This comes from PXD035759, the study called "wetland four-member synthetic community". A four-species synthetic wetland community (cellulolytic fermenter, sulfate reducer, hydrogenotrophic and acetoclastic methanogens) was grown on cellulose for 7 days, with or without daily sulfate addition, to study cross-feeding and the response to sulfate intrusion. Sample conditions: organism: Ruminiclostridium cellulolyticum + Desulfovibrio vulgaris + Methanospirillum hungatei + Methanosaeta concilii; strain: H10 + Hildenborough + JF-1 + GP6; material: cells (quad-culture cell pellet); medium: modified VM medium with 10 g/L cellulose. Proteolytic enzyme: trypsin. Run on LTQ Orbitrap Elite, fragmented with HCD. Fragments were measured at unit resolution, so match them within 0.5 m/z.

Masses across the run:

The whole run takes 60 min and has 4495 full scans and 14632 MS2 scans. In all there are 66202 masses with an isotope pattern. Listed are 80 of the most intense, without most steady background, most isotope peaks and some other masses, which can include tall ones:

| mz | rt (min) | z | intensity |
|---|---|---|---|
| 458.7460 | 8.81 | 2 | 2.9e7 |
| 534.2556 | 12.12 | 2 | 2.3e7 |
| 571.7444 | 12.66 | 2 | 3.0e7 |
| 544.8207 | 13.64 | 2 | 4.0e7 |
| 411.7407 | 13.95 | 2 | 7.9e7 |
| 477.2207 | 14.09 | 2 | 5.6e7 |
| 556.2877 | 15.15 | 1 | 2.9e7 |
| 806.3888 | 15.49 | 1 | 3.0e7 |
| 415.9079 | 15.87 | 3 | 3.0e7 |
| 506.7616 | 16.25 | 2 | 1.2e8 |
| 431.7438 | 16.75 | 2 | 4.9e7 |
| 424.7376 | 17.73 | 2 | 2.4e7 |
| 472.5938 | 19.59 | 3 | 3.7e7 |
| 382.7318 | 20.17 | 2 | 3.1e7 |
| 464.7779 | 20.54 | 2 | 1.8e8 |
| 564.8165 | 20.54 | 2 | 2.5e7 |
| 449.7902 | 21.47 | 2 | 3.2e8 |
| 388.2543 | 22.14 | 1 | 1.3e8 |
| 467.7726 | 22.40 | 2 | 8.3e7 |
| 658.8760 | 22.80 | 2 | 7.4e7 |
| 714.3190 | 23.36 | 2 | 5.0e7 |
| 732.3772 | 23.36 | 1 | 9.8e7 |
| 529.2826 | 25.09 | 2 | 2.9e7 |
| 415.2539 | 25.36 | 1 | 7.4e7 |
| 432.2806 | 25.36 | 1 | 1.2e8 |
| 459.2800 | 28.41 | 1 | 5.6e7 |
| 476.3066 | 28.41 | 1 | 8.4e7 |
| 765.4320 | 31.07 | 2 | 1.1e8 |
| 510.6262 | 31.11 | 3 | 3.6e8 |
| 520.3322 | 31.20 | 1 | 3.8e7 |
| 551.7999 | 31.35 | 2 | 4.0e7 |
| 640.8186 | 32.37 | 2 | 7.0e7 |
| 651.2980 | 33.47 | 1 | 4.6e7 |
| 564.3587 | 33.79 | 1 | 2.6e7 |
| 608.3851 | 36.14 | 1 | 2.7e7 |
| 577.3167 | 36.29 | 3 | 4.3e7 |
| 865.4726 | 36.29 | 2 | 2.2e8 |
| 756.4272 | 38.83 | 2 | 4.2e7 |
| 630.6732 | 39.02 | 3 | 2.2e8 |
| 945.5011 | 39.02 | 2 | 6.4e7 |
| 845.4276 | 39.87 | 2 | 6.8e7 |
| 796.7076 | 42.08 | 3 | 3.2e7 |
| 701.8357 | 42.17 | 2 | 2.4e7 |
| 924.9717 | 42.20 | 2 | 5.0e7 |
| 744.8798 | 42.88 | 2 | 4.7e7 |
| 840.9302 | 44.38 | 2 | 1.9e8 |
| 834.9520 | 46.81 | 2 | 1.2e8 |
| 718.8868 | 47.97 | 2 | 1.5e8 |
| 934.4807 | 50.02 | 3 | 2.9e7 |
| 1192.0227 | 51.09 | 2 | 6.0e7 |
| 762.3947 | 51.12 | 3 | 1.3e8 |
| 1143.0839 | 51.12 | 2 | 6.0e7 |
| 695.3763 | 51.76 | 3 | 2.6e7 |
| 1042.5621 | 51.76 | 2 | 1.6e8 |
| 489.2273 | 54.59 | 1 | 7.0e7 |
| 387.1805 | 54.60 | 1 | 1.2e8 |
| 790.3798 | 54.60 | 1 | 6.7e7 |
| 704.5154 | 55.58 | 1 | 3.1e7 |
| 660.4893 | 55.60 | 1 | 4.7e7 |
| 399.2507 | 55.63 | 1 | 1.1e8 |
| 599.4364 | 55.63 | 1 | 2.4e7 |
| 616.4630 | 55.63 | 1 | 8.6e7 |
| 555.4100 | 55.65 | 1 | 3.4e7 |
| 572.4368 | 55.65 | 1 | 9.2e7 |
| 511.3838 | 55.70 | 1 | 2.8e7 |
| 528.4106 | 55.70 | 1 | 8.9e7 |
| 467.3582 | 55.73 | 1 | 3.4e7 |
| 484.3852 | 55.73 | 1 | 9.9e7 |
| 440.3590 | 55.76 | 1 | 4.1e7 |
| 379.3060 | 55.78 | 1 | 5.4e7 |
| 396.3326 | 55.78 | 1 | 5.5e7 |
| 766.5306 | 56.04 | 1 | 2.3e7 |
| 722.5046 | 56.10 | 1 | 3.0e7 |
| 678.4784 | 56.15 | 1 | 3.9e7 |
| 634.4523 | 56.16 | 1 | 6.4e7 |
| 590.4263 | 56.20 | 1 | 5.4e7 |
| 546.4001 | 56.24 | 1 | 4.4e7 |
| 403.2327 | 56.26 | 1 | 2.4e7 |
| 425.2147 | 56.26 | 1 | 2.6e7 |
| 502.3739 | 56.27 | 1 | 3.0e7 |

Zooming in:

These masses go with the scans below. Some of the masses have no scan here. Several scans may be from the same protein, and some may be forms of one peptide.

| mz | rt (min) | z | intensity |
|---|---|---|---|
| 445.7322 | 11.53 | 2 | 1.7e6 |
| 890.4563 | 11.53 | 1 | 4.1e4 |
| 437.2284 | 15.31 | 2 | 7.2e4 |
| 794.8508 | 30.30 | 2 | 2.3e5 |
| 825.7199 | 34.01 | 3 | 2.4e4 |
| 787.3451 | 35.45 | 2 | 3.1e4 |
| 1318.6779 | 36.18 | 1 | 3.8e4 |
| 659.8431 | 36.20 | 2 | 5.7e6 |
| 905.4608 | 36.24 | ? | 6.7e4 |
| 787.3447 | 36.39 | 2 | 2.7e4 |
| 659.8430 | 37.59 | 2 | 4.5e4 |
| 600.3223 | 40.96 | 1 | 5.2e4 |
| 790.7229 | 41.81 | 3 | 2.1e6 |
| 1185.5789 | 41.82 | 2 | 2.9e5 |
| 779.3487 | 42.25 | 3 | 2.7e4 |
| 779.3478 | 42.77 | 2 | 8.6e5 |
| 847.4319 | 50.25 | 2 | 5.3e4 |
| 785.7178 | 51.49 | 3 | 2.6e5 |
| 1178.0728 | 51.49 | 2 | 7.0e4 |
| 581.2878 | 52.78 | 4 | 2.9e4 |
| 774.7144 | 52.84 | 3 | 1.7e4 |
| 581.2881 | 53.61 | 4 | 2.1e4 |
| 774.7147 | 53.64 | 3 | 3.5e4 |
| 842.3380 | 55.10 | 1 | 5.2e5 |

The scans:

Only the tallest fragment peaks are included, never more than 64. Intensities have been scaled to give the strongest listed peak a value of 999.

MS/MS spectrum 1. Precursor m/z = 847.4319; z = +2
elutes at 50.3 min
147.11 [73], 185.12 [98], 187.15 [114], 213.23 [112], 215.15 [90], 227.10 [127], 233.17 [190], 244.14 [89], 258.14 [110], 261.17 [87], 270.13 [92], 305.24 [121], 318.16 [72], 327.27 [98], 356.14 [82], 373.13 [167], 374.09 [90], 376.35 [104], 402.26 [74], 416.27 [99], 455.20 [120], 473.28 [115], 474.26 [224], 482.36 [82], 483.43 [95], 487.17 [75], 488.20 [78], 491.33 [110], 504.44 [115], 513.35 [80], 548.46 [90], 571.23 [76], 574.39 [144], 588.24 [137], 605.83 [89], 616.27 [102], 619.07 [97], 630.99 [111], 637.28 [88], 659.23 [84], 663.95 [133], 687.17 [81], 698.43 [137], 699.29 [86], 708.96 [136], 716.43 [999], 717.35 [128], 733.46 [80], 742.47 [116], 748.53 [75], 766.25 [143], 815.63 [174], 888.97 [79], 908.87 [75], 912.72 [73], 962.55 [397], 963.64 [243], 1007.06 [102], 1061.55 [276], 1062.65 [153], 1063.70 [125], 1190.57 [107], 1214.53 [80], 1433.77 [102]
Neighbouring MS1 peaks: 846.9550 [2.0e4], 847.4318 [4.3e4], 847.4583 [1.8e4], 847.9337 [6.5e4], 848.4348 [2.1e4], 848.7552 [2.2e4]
Marked peaks: y1 +K = 147.11, y3 +TG = 305.24, y4 +W = 491.33, y5 +G = 548.46, y7 +PA = 716.43, y8 +V = 815.63, y9 +F = 962.55, y10 +V = 1061.55, y11 +E = 1190.57, y13 +DQ = 1433.77, b2 +FL = 261.17, b3 +D = 376.35, y2-NH3 = 187.15, y4-H2O = 473.28, y4-NH3 = 474.26, y7-H2O = 698.43, b4-NH3 = 487.17, b5-NH3 = 616.27, a2 = 233.17, y7 13C = 717.35, y9 13C = 963.64, y10 13C = 1062.65
Proposed peptide: FLDQEVFVPAGWTGK, probability 99%
From: Endoglucanase F (celCCF, P37698)

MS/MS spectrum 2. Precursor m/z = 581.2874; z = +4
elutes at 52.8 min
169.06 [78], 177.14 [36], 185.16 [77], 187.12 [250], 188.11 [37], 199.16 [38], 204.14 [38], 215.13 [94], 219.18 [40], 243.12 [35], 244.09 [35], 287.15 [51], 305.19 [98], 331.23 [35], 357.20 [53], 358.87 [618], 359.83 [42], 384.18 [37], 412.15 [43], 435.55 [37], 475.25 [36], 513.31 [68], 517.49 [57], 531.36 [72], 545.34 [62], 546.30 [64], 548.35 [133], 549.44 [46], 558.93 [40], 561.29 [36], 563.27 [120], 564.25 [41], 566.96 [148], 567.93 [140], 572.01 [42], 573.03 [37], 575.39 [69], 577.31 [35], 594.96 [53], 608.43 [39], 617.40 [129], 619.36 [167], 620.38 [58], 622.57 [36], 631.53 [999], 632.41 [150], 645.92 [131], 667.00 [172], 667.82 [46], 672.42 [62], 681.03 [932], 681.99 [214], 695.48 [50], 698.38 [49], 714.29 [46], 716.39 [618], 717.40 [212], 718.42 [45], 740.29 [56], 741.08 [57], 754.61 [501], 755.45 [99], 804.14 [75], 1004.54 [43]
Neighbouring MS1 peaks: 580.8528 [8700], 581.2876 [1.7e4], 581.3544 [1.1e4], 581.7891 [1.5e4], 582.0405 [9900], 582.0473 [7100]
Against scan 1, the neutral mass is about 628.27 Da heavier. The peaks in common include scan 1's y3, y5 and y7. Shifted by that mass: that scan's b3 to 1004.54 (b8 here).
Marked peaks: y2 +GK = 204.14, y3 +T = 305.19, y5 +GW = 548.35, y6 +A = 619.36, y7 +P = 716.39, y7 2+ = 358.87, y16 3+ = 617.40, b8 = 1004.54, b9 2+ +Q = 566.96, b10 2+ +E = 631.53, b11 2+ +V = 681.03, b12 2+ +F = 754.61, b13 2+ +V = 804.14, y2-NH3 = 187.12, y3-H2O = 287.15, y7-H2O = 698.38, y5 13C = 549.44, y6 13C = 620.38
Proposed peptide: GDYHRFLDQEVFVPAGWTGK, probability 99%
From: Endoglucanase F (celCCF, P37698)

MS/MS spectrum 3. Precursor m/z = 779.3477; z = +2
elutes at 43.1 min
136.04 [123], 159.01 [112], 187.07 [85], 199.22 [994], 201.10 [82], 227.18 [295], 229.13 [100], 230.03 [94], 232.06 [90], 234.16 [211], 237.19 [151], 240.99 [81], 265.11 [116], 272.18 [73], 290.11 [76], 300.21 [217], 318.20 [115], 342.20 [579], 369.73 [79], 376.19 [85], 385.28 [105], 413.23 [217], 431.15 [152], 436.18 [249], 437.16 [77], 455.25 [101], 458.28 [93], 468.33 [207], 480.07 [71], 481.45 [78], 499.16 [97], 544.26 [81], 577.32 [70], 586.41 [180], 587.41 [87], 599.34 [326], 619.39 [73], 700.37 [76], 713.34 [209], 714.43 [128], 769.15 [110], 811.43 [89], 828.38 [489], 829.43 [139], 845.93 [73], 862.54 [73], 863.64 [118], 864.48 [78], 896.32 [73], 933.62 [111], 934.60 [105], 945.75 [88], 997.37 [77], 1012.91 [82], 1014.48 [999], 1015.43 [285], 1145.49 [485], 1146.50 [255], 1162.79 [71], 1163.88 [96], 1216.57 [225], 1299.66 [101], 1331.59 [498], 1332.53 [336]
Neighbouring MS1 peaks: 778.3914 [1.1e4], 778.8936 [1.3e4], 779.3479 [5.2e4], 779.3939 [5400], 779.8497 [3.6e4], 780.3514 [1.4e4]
Marked peaks: y2 +SK = 234.16, y4 +SD = 436.18, y5 +Y = 599.34, y7 +NN(deam) = 828.38, y8 +W = 1014.48, y9 +M = 1145.49, y10 +A = 1216.57, y11 +D = 1331.59, b2 +LL = 227.18, b3 +D = 342.20, b4 +A = 413.23, b5 +M = 544.26, y7-NH3 = 811.43, y8-NH3 = 997.37, a2 = 199.22, a4 = 385.28, imm(Y) = 136.04, imm(W) = 159.01, y4 13C = 437.16, y7 13C = 829.43, y8 13C = 1015.43, y9 13C = 1146.50, y11 13C = 1332.53
Proposed peptide: LLDAMWNN(deam)YSDSK, probability 70% / LLDAMWN(deam)NYSDSK, probability 25%
From: Endoglucanase F (celCCF, P37698)

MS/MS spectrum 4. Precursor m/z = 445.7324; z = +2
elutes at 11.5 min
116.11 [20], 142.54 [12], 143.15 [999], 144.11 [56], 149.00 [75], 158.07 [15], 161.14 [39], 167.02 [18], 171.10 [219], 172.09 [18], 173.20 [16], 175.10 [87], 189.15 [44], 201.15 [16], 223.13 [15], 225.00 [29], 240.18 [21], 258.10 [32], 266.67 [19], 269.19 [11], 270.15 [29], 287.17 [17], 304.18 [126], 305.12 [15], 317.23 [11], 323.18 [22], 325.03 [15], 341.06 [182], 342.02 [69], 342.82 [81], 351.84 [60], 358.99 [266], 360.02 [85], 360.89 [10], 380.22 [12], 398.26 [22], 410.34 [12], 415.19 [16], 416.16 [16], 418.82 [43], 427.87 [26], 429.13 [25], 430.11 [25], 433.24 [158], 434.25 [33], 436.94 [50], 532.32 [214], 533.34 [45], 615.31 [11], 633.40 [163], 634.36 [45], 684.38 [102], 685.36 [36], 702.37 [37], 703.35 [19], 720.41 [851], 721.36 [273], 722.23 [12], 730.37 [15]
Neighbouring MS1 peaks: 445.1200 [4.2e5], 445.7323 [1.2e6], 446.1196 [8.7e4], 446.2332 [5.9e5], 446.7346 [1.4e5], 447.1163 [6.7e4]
Marked peaks: y1 +R = 175.10, y2 +Q(deam) = 304.18, y3 +E = 433.24, y4 +V = 532.32, y5 +T = 633.40, y6 +S = 720.41, b2 +GI = 171.10, b3 +S = 258.10, y6-H2O = 702.37, b3-H2O = 240.18, a2 = 143.15, precursor-H2O 2+ = 436.94, y3 13C = 434.25, y4 13C = 533.34, y5 13C = 634.36, y6 13C = 721.36
Proposed peptide: GISTVEQ(deam)R, probability 99%
From: Endoglucanase F (celCCF, P37698)

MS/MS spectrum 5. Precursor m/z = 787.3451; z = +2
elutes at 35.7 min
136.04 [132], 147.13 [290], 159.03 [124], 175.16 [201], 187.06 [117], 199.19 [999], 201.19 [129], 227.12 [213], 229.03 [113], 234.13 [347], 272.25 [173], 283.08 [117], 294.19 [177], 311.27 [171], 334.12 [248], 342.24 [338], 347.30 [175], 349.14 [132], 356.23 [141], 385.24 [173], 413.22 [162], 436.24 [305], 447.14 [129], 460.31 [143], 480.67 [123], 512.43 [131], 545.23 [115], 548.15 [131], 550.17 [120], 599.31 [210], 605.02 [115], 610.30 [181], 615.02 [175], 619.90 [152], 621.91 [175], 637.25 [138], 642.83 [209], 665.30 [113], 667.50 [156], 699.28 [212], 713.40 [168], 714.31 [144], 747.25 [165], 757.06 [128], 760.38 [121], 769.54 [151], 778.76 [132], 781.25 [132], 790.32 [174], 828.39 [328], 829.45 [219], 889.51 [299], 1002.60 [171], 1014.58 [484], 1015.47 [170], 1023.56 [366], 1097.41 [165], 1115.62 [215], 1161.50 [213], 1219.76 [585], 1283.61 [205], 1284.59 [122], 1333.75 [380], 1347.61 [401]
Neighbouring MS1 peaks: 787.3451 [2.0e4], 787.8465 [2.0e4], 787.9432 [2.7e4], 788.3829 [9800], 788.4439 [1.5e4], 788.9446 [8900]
Marked peaks: y1 +K = 147.13, y2 +S = 234.13, y3 +D = 349.14, y4 +S = 436.24, y5 +Y = 599.31, y6 +N(deam) = 714.31, y7 +N = 828.39, y8 +W = 1014.58, y9 +M(ox) = 1161.50, y11 +DA = 1347.61, b2 +LL = 227.12, b3 +D = 342.24, b4 +A = 413.22, a2 = 199.19, a4 = 385.24, imm(Y) = 136.04, imm(W) = 159.03, y7 13C = 829.45, y8 13C = 1015.47
Proposed peptide: LLDAM(ox)WNN(deam)YSDSK, probability 50% / LLDAM(ox)WN(deam)NYSDSK, probability 50%
From: Endoglucanase F (celCCF, P37698)

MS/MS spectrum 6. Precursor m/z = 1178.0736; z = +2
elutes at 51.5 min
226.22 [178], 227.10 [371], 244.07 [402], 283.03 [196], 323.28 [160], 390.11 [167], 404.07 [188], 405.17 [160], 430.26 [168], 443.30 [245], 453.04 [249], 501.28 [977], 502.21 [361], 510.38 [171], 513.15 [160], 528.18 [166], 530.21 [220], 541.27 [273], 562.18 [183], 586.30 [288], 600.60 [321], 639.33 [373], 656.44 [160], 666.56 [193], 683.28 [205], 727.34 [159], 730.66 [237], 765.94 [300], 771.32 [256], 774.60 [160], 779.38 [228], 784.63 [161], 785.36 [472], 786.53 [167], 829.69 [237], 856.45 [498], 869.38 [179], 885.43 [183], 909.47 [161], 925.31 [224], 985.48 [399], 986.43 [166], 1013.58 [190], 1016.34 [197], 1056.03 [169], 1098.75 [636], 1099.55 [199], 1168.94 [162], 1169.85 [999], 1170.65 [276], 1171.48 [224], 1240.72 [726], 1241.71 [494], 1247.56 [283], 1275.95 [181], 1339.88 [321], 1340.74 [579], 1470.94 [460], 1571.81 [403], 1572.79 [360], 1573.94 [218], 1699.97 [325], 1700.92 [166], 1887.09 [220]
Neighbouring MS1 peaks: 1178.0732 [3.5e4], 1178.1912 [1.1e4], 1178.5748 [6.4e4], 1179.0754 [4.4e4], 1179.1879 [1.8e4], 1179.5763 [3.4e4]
Marked peaks: y3 +TQR = 404.07, y4 +P = 501.28, y5 +V = 600.60, y7 +GQ = 785.36, y8 +A = 856.45, y9 +Q(deam) = 985.48, y10 +L = 1098.75, y12 +AA = 1240.72, y13 +V = 1339.88, y14 +M = 1470.94, y15 +T = 1571.81, y16 +Q = 1699.97, b2 +QD = 244.07, b5 +PEW = 656.44, b7 +QT = 885.43, b8 +M = 1016.34, b2-H2O = 226.22, b2-NH3 = 227.10, b3-H2O = 323.28, b4-NH3 = 453.04, b5-NH3 = 639.33, precursor-H2O 2+ = 1168.94, y4 13C = 502.21, y7 13C = 786.53, y9 13C = 986.43, y10 13C = 1099.55, y12 13C = 1241.71, y15 13C = 1572.79, y16 13C = 1700.92
Proposed peptide: QDPEWQTMVAALQ(deam)AGQVPTQR, probability 98%
From: Endoglucanase F (celCCF, P37698)

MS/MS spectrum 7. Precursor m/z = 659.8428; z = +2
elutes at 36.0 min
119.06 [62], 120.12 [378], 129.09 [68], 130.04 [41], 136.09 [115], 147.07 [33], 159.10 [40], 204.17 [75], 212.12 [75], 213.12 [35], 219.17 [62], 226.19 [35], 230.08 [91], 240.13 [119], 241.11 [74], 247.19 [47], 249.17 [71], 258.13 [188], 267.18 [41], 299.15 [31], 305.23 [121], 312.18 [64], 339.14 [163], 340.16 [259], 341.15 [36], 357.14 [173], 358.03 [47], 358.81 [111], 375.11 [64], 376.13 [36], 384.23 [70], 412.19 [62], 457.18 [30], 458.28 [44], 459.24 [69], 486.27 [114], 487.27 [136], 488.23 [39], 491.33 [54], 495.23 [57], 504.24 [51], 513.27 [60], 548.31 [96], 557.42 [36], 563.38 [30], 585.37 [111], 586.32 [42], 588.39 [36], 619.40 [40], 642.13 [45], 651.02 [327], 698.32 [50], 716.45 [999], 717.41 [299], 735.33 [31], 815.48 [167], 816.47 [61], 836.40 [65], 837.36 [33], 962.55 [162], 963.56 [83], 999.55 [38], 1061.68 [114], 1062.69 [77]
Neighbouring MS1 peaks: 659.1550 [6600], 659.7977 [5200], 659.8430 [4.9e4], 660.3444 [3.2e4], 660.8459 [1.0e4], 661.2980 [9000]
Against scan 1, the neutral mass is about 375.18 Da lighter. Shared peaks include that scan's y1, y3, y4, y5, y7, y8, y9 and y10.
Marked peaks: y1 +K = 147.07, y2 +G = 204.17, y3 +T = 305.23, y4 +W = 491.33, y5 +G = 548.31, y6 +A = 619.40, y7 +P = 716.45, y7 2+ = 358.81, y8 +V = 815.48, y9 +F = 962.55, y10 +V = 1061.68, b2 +QE = 258.13, b3 +V = 357.14, b4 +F = 504.24, y1-H2O = 129.09, y7-H2O = 698.32, b2-H2O = 240.13, b3-H2O = 339.14, b3-NH3 = 340.16, b4-H2O = 486.27, b4-NH3 = 487.27, b5-H2O = 585.37, a2 = 230.08, precursor-H2O 2+ = 651.02, imm(F) = 120.12, imm(W) = 159.10, b3 13C = 358.03, b4-NH3 13C = 488.23, y7 13C = 717.41, y8 13C = 816.47, y9 13C = 963.56, y10 13C = 1062.69
Proposed peptide: QEVFVPAGWTGK, probability 99%
From: Endoglucanase F (celCCF, P37698)

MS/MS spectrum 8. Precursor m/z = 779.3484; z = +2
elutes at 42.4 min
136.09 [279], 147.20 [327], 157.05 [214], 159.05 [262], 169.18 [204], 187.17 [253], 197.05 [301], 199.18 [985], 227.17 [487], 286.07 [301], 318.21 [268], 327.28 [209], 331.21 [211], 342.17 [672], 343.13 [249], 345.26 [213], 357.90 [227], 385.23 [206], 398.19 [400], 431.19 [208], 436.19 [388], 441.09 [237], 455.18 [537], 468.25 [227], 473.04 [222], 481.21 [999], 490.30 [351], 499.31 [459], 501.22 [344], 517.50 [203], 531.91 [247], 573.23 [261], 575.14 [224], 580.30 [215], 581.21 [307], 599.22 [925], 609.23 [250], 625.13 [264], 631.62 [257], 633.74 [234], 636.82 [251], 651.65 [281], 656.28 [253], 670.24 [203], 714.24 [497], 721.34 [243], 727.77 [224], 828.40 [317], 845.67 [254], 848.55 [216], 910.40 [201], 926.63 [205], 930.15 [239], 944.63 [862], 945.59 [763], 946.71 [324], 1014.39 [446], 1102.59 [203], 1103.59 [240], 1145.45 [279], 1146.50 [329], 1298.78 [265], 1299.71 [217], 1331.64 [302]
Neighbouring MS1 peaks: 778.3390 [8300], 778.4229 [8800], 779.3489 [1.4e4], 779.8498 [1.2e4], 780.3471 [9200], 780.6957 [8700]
Marked peaks: y1 +K = 147.20, y4 +SDS = 436.19, y5 +Y = 599.22, y6 +N(deam) = 714.24, y6 2+ = 357.90, y7 +N = 828.40, y8 +W = 1014.39, y9 +M = 1145.45, y9 2+ = 573.23, y10 2+ +A = 609.23, y11 +D = 1331.64, b2 +LL = 227.17, b3 +D = 342.17, y3-H2O = 331.21, y5-H2O = 581.21, a2 = 199.18, a4 = 385.23, imm(Y) = 136.09, imm(W) = 159.05
Proposed peptide: LLDAMWNN(deam)YSDSK, probability 95%
From: Endoglucanase F (celCCF, P37698)

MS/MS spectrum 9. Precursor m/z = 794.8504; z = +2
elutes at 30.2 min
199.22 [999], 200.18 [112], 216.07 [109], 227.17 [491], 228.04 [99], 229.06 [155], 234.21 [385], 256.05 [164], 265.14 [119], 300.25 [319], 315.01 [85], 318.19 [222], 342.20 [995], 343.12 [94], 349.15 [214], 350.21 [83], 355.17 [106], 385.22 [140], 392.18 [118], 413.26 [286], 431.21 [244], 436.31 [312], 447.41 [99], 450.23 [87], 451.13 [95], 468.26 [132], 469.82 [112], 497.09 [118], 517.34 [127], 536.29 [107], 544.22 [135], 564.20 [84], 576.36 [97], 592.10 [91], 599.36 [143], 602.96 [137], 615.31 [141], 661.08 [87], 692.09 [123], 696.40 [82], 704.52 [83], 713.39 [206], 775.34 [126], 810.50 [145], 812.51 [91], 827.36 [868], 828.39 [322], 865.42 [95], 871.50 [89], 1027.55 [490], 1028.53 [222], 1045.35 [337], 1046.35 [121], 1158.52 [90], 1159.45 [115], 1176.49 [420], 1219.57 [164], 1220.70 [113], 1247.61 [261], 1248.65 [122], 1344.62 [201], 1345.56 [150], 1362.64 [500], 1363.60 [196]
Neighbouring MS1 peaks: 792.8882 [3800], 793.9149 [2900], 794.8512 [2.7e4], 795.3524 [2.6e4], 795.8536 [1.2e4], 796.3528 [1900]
Against scan 8, this peptide measures about 31.00 Da heavier. The peaks in common include scan 8's b2, b3, y4 and y5. Moved by the same mass: that scan's y8 to 1045.35, y9 to 1176.49, y11 to 1362.64.
Marked peaks: y2 +SK = 234.21, y3 +D = 349.15, y4 +S = 436.31, y5 +Y = 599.36, y6 +N = 713.39, y7 +N = 827.36, y8 +W(diox) = 1045.35, y9 +M = 1176.49, y10 +A = 1247.61, y11 +D = 1362.64, b2 +LL = 227.17, b3 +D = 342.20, b4 +A = 413.26, b5 +M = 544.22, y9-H2O = 1158.52, y9-NH3 = 1159.45, a2 = 199.22, a4 = 385.22, y7 13C = 828.39, y8 13C = 1046.35, y10 13C = 1248.65, y11 13C = 1363.60
Proposed peptide: LLDAMW(diox)NNYSDSK, probability 90%
From: Endoglucanase F (celCCF, P37698)

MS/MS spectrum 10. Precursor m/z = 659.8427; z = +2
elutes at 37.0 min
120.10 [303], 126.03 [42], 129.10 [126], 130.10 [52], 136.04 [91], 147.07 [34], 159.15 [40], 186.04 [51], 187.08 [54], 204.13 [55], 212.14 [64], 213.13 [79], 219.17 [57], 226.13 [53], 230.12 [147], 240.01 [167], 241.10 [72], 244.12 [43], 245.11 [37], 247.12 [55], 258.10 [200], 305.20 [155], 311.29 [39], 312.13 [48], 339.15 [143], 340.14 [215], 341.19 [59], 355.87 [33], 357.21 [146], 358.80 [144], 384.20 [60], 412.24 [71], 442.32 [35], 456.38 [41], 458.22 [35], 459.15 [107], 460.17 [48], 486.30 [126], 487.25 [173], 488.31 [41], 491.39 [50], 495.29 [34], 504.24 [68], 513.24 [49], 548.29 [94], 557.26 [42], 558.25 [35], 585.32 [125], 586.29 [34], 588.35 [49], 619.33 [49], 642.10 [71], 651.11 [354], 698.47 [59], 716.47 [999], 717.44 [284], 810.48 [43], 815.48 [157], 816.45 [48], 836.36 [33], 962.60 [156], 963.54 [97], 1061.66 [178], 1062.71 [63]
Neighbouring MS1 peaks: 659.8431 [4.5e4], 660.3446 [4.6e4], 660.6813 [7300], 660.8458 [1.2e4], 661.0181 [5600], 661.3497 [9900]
The same precursor as scan 7. Recurring here: scan 7's y4, y5, y6, y7, y7 2+, y8, y9 and y10.
Marked peaks: y1 +K = 147.07, y2 +G = 204.13, y3 +T = 305.20, y4 +W = 491.39, y5 +G = 548.29, y6 +A = 619.33, y7 +P = 716.47, y7 2+ = 358.80, y8 +V = 815.48, y9 +F = 962.60, y10 +V = 1061.66, b2 +QE = 258.10, b3 +V = 357.21, b4 +F = 504.24, y1-H2O = 129.10, y2-NH3 = 187.08, y7-H2O = 698.47, b2-H2O = 240.01, b3-H2O = 339.15, b3-NH3 = 340.14, b4-H2O = 486.30, b4-NH3 = 487.25, b5-H2O = 585.32, b8-H2O = 810.48, a2 = 230.12, precursor-H2O 2+ = 651.11, imm(F) = 120.10, imm(W) = 159.15, b4-NH3 13C = 488.31, y7 13C = 717.44, y8 13C = 816.45, y9 13C = 963.54, y10 13C = 1062.71
Proposed peptide: QEVFVPAGWTGK, probability 99%
From: Endoglucanase F (celCCF, P37698)

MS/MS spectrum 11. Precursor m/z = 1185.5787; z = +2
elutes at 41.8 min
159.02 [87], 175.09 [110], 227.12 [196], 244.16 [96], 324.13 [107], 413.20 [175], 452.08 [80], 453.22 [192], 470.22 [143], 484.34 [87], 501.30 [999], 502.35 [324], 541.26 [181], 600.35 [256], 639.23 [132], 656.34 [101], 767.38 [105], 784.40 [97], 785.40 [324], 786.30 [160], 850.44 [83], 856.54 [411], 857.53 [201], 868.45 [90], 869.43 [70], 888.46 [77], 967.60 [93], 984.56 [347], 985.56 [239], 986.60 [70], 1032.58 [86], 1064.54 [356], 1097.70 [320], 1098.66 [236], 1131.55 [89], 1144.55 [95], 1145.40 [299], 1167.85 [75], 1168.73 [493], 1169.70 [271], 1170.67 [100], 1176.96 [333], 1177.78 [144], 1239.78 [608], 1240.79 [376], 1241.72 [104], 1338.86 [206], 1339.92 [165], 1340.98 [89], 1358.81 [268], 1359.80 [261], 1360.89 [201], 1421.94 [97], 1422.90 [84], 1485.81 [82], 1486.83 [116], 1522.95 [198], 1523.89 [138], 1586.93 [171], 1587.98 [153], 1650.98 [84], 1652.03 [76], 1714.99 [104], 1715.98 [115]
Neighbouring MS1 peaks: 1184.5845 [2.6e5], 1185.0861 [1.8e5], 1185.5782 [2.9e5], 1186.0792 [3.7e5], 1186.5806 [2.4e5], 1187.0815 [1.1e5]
Compared with scan 6, the neutral mass is about 15.01 Da heavier. Shared peaks include that scan's b2, b5, y4, y5, y7 and y8. Shifted by that mass: scan 6's y14 to 1485.81, y15 to 1586.93, y16 to 1714.99.
Marked peaks: y1 +R = 175.09, y4 +PTQ = 501.30, y5 +V = 600.35, y7 +GQ = 785.40, y8 +A = 856.54, y9 +Q = 984.56, y10 +L = 1097.70, y11 +A = 1168.73, y12 +A = 1239.78, y13 +V = 1338.86, y14 +M(ox) = 1485.81, y15 +T = 1586.93, y16 +Q = 1714.99, b2 +QD = 244.16, b4 +PE = 470.22, b5 +W = 656.34, b6 +Q = 784.40, b8 +TM(ox) = 1032.58, b9 +V = 1131.55, y4-NH3 = 484.34, y9-NH3 = 967.60, b2-NH3 = 227.12, b3-NH3 = 324.13, b4-NH3 = 453.22, b5-NH3 = 639.23, b6-NH3 = 767.38, b7-NH3 = 868.45, precursor-H2O 2+ = 1176.96, imm(W) = 159.02, y4 13C = 502.35, y7 13C = 786.30, y8 13C = 857.53, y9 13C = 985.56, y10 13C = 1098.66, y11 13C = 1169.70, y12 13C = 1240.79, y13 13C = 1339.92, y15 13C = 1587.98, y16 13C = 1715.98
Proposed peptide: QDPEWQTM(ox)VAALQAGQVPTQR, probability 99%
From: Endoglucanase F (celCCF, P37698)

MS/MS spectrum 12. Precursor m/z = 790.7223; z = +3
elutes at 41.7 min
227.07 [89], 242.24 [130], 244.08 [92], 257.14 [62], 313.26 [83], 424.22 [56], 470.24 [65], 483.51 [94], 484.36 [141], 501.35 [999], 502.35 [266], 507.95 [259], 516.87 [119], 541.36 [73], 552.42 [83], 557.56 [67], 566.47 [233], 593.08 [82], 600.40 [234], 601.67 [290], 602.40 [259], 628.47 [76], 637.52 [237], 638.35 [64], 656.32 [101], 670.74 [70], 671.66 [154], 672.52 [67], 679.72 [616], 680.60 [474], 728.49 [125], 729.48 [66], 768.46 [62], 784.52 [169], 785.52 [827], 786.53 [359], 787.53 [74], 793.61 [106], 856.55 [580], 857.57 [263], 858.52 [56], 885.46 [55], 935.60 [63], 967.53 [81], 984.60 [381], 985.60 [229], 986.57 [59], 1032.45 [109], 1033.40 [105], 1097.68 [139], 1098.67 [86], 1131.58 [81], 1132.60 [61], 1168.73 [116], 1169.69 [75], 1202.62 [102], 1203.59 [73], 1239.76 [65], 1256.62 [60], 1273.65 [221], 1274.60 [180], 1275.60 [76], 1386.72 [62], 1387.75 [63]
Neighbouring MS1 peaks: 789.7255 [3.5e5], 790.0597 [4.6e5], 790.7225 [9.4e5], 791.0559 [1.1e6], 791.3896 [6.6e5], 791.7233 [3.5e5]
The same neutral mass as scan 11, in a different charge state and at about the same time. Shared peaks include that scan's y4, y5, y7, y8, y9, y10, y11 and y12.
Marked peaks: y4 = 501.35, y5 +V = 600.40, y6 +Q = 728.49, y7 +G = 785.52, y8 +A = 856.55, y9 +Q = 984.60, y10 +L = 1097.68, y11 +A = 1168.73, y12 +A = 1239.76, b2 +QD = 244.08, b4 +PE = 470.24, b5 +W = 656.32, b7 +QT = 885.46, b8 +M(ox) = 1032.45, b8 2+ = 516.87, b9 +V = 1131.58, b9 2+ = 566.47, b10 +A = 1202.62, b10 2+ = 601.67, b11 +A = 1273.65, b11 2+ = 637.52, b12 +L = 1386.72, b14 2+ +QA = 793.61, b17 2+ +GQV = 935.60, y4-NH3 = 484.36, y7-NH3 = 768.46, y9-NH3 = 967.53, b2-NH3 = 227.07, b10-H2O 2+ = 593.08, b11-NH3 = 1256.62, a3 = 313.26, b6 or b14-H2O 2+ = 784.52, y4 13C = 502.35, y6 13C = 729.48, y7 13C = 786.53, y8 13C = 857.57, y9 13C = 985.60, b9 13C = 1132.60, y11 13C = 1169.69, b10 13C = 1203.59, b11 13C = 1274.60, b12 13C = 1387.75
Proposed peptide: QDPEWQTM(ox)VAALQAGQVPTQR, probability 99%
From: Endoglucanase F (celCCF, P37698)

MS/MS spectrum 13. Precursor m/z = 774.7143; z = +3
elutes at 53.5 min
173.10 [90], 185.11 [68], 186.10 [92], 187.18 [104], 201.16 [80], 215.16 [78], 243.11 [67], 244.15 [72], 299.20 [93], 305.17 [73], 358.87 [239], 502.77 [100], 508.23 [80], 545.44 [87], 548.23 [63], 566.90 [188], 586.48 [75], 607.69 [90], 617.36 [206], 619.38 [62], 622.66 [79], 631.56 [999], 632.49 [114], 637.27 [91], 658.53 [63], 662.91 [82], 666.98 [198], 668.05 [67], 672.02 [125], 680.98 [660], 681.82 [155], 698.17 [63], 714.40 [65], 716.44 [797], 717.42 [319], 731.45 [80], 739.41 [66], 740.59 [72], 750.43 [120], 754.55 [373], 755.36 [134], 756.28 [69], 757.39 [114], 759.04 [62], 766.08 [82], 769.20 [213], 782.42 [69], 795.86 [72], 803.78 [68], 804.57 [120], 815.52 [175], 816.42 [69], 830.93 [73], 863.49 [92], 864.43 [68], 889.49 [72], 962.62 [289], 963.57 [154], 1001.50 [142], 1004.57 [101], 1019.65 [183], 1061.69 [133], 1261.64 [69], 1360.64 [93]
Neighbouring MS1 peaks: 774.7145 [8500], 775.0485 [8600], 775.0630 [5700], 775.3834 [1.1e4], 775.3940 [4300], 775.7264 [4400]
Same neutral mass as scan 2, at another charge. Recurring here: scan 2's b10 2+, b11 2+, b12 2+, y3, y5, y6, y7 and y7 2+.
Marked peaks: y3 +TGK = 305.17, y5 +GW = 548.23, y6 +A = 619.38, y7 +P = 716.44, y7 2+ = 358.87, y8 +V = 815.52, y9 +F = 962.62, y10 +V = 1061.69, b2 +GD = 173.10, b7 = 889.49, b8 +D = 1004.57, b8 2+ = 502.77, b9 2+ +Q = 566.90, b10 +E = 1261.64, b10 2+ = 631.56, b11 +V = 1360.64, b11 2+ = 680.98, b12 2+ +F = 754.55, y2-NH3 = 187.18, b11-H2O 2+ = 672.02, precursor-H2O 3+ = 769.20, y8 13C = 816.42, y9 13C = 963.57
Proposed peptide: GDYHRFLDQEVFVPAGWTGK, probability 99%
From: Endoglucanase F (celCCF, P37698)

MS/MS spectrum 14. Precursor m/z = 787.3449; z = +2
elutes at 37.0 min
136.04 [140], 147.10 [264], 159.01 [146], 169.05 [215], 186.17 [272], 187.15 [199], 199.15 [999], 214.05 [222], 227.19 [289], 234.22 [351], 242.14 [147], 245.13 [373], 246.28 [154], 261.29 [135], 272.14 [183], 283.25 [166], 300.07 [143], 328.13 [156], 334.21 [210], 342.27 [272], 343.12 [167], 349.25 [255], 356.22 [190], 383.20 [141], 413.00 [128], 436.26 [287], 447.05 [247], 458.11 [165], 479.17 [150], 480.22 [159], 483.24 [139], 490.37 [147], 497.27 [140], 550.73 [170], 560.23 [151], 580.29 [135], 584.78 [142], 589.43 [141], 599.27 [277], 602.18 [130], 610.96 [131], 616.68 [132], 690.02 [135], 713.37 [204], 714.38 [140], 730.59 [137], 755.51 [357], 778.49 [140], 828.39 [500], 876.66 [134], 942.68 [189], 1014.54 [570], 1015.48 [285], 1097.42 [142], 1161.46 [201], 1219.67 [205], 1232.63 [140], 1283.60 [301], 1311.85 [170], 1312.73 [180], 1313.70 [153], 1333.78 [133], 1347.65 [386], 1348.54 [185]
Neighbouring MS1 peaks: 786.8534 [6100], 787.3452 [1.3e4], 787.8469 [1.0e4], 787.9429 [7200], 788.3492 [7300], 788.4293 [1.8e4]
Compared with scan 8, the neutral mass is about 15.99 Da heavier. Recurring here: scan 8's b2, b3, y1, y4, y5, y7 and y8. Moved by the same mass: that scan's y9 to 1161.46, y11 to 1347.65.
Marked peaks: y1 +K = 147.10, y2 +S = 234.22, y3 +D = 349.25, y4 +S = 436.26, y5 +Y = 599.27, y6 +N = 713.37, y7 +N(deam) = 828.39, y8 +W = 1014.54, y9 +M(ox) = 1161.46, y10 +A = 1232.63, y11 +D = 1347.65, b2 +LL = 227.19, b3 +D = 342.27, b5 +AM(ox) = 560.23, a2 = 199.15, precursor-H2O 2+ = 778.49, imm(Y) = 136.04, imm(W) = 159.01, y8 13C = 1015.48, y11 13C = 1348.54
Proposed peptide: LLDAM(ox)WN(deam)NYSDSK, probability 50% / LLDAM(ox)WNN(deam)YSDSK, probability 45%
From: Endoglucanase F (celCCF, P37698)

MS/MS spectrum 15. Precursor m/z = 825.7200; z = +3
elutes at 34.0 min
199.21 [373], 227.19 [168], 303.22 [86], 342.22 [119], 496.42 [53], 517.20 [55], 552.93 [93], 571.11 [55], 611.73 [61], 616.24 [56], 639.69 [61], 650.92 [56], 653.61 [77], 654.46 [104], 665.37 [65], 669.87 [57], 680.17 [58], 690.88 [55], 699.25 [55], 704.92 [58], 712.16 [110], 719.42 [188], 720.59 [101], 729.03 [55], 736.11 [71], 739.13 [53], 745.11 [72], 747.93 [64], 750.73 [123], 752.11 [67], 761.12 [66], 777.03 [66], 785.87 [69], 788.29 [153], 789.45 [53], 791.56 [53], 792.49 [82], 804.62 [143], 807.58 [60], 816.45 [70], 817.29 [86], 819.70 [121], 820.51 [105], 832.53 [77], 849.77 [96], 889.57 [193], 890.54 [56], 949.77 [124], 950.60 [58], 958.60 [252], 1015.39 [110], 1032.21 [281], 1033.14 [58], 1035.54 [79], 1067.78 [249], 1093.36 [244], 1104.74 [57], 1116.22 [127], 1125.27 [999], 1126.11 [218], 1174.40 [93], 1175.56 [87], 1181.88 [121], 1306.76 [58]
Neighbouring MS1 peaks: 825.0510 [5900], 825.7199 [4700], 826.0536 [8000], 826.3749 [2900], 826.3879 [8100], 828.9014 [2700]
Compared with scan 8, this peptide measures about 917.46 Da heavier. Shared peaks include that scan's b2 and b3. Shifted by that mass, divided by the ion's charge: that scan's y9 2+ to 1032.21 (y17 2+ here), y10 2+ to 1067.78 (y18 2+ here).
Marked peaks: y2 +QR = 303.22, y6 = 719.42, y7 +I = 832.53, y8 +G = 889.57, y10 +SK = 1104.74, y10 2+ = 552.93, y12 +SD = 1306.76, y14 2+ +NY = 792.49, y15 2+ +N = 849.77, y16 2+ +W(diox) = 958.60, y17 2+ +M(ox) = 1032.21, y18 2+ +A = 1067.78, y18 3+ = 712.16, y19 2+ +D = 1125.27, y19 3+ = 750.73, y20 2+ +L = 1181.88, y20 3+ = 788.29, b2 +LL = 227.19, b3 +D = 342.22, y19-H2O 2+ = 1116.22, a2 = 199.21, precursor-H2O 3+ = 819.70, y6 13C = 720.59, y8 13C = 890.54
Proposed peptide: LLDAM(ox)W(diox)NNYSDSKGISTVEQR, probability 90%
From: Endoglucanase F (celCCF, P37698)

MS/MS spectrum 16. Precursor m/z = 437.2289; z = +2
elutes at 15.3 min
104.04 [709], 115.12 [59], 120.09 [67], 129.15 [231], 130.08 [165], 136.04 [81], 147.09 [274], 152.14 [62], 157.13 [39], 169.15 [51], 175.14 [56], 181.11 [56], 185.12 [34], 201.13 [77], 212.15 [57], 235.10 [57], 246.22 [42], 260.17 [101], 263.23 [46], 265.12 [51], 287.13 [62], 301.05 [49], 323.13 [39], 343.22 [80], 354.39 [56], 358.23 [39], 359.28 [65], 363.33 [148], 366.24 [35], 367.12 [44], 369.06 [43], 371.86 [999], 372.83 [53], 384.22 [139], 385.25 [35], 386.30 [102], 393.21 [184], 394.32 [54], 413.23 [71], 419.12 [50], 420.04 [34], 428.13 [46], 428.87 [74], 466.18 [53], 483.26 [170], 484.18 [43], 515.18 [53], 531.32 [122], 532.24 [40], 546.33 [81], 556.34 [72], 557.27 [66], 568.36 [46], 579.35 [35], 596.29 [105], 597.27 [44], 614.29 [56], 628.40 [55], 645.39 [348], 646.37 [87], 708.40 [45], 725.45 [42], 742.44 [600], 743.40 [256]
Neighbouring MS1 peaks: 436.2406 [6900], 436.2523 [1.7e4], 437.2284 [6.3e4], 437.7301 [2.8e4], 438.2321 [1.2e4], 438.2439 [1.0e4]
Marked peaks: y1 +K = 147.09, y2 +I = 260.17, y3 +V = 359.28, y5 +GD = 531.32, y6 +N = 645.39, y7 +P = 742.44, y7 2+ = 371.86, b3 +MPN = 343.22, b5 +GD = 515.18, b6 +V = 614.29, y1-H2O = 129.15, b6-H2O = 596.29, a2 = 201.13, y5 13C = 532.24, y6 13C = 646.37, y7 13C = 743.40
Proposed peptide: MPNGDVIK, probability 98%
From: Endoglucanase F (celCCF, P37698)

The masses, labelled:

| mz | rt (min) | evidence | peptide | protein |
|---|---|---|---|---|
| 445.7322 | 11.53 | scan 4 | GISTVEQ(deam)R | celCCF |
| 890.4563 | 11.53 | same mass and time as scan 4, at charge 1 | GISTVEQ(deam)R | celCCF |
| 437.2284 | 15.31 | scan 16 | MPNGDVIK | celCCF |
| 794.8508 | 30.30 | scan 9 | LLDAMW(diox)NNYSDSK | celCCF |
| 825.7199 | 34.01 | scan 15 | LLDAM(ox)W(diox)NNYSDSKGISTVEQR | celCCF |
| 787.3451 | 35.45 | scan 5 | LLDAM(ox)WNN(deam)YSDSK (site uncertain) | celCCF |
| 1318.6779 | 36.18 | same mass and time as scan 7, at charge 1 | QEVFVPAGWTGK | celCCF |
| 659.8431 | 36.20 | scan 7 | QEVFVPAGWTGK | celCCF |
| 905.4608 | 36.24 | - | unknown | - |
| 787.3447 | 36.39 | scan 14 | LLDAM(ox)WN(deam)NYSDSK (site uncertain) | celCCF |
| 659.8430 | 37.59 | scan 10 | QEVFVPAGWTGK | celCCF |
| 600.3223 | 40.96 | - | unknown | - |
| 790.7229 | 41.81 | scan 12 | QDPEWQTM(ox)VAALQAGQVPTQR | celCCF |
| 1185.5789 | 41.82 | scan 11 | QDPEWQTM(ox)VAALQAGQVPTQR | celCCF |
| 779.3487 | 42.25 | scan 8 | LLDAMWNN(deam)YSDSK | celCCF |
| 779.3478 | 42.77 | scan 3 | LLDAMWNN(deam)YSDSK (site uncertain) | celCCF |
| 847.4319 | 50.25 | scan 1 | FLDQEVFVPAGWTGK | celCCF |
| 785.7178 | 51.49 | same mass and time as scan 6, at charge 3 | QDPEWQTMVAALQ(deam)AGQVPTQR | celCCF |
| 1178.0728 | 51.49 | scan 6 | QDPEWQTMVAALQ(deam)AGQVPTQR | celCCF |
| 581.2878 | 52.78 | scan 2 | GDYHRFLDQEVFVPAGWTGK | celCCF |
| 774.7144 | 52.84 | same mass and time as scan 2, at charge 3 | GDYHRFLDQEVFVPAGWTGK | celCCF |
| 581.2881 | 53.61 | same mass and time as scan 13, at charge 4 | GDYHRFLDQEVFVPAGWTGK | celCCF |
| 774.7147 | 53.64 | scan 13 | GDYHRFLDQEVFVPAGWTGK | celCCF |
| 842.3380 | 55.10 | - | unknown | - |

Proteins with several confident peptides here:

- Scans 1, 2, 3, 4, 5, 6, 7, 8, 9, 10, 11, 12, 13, 14, 15 and 16: 8 peptides of Endoglucanase F (celCCF, P37698). These scans cover residues 553-601 and 615-635 of its 722 residues.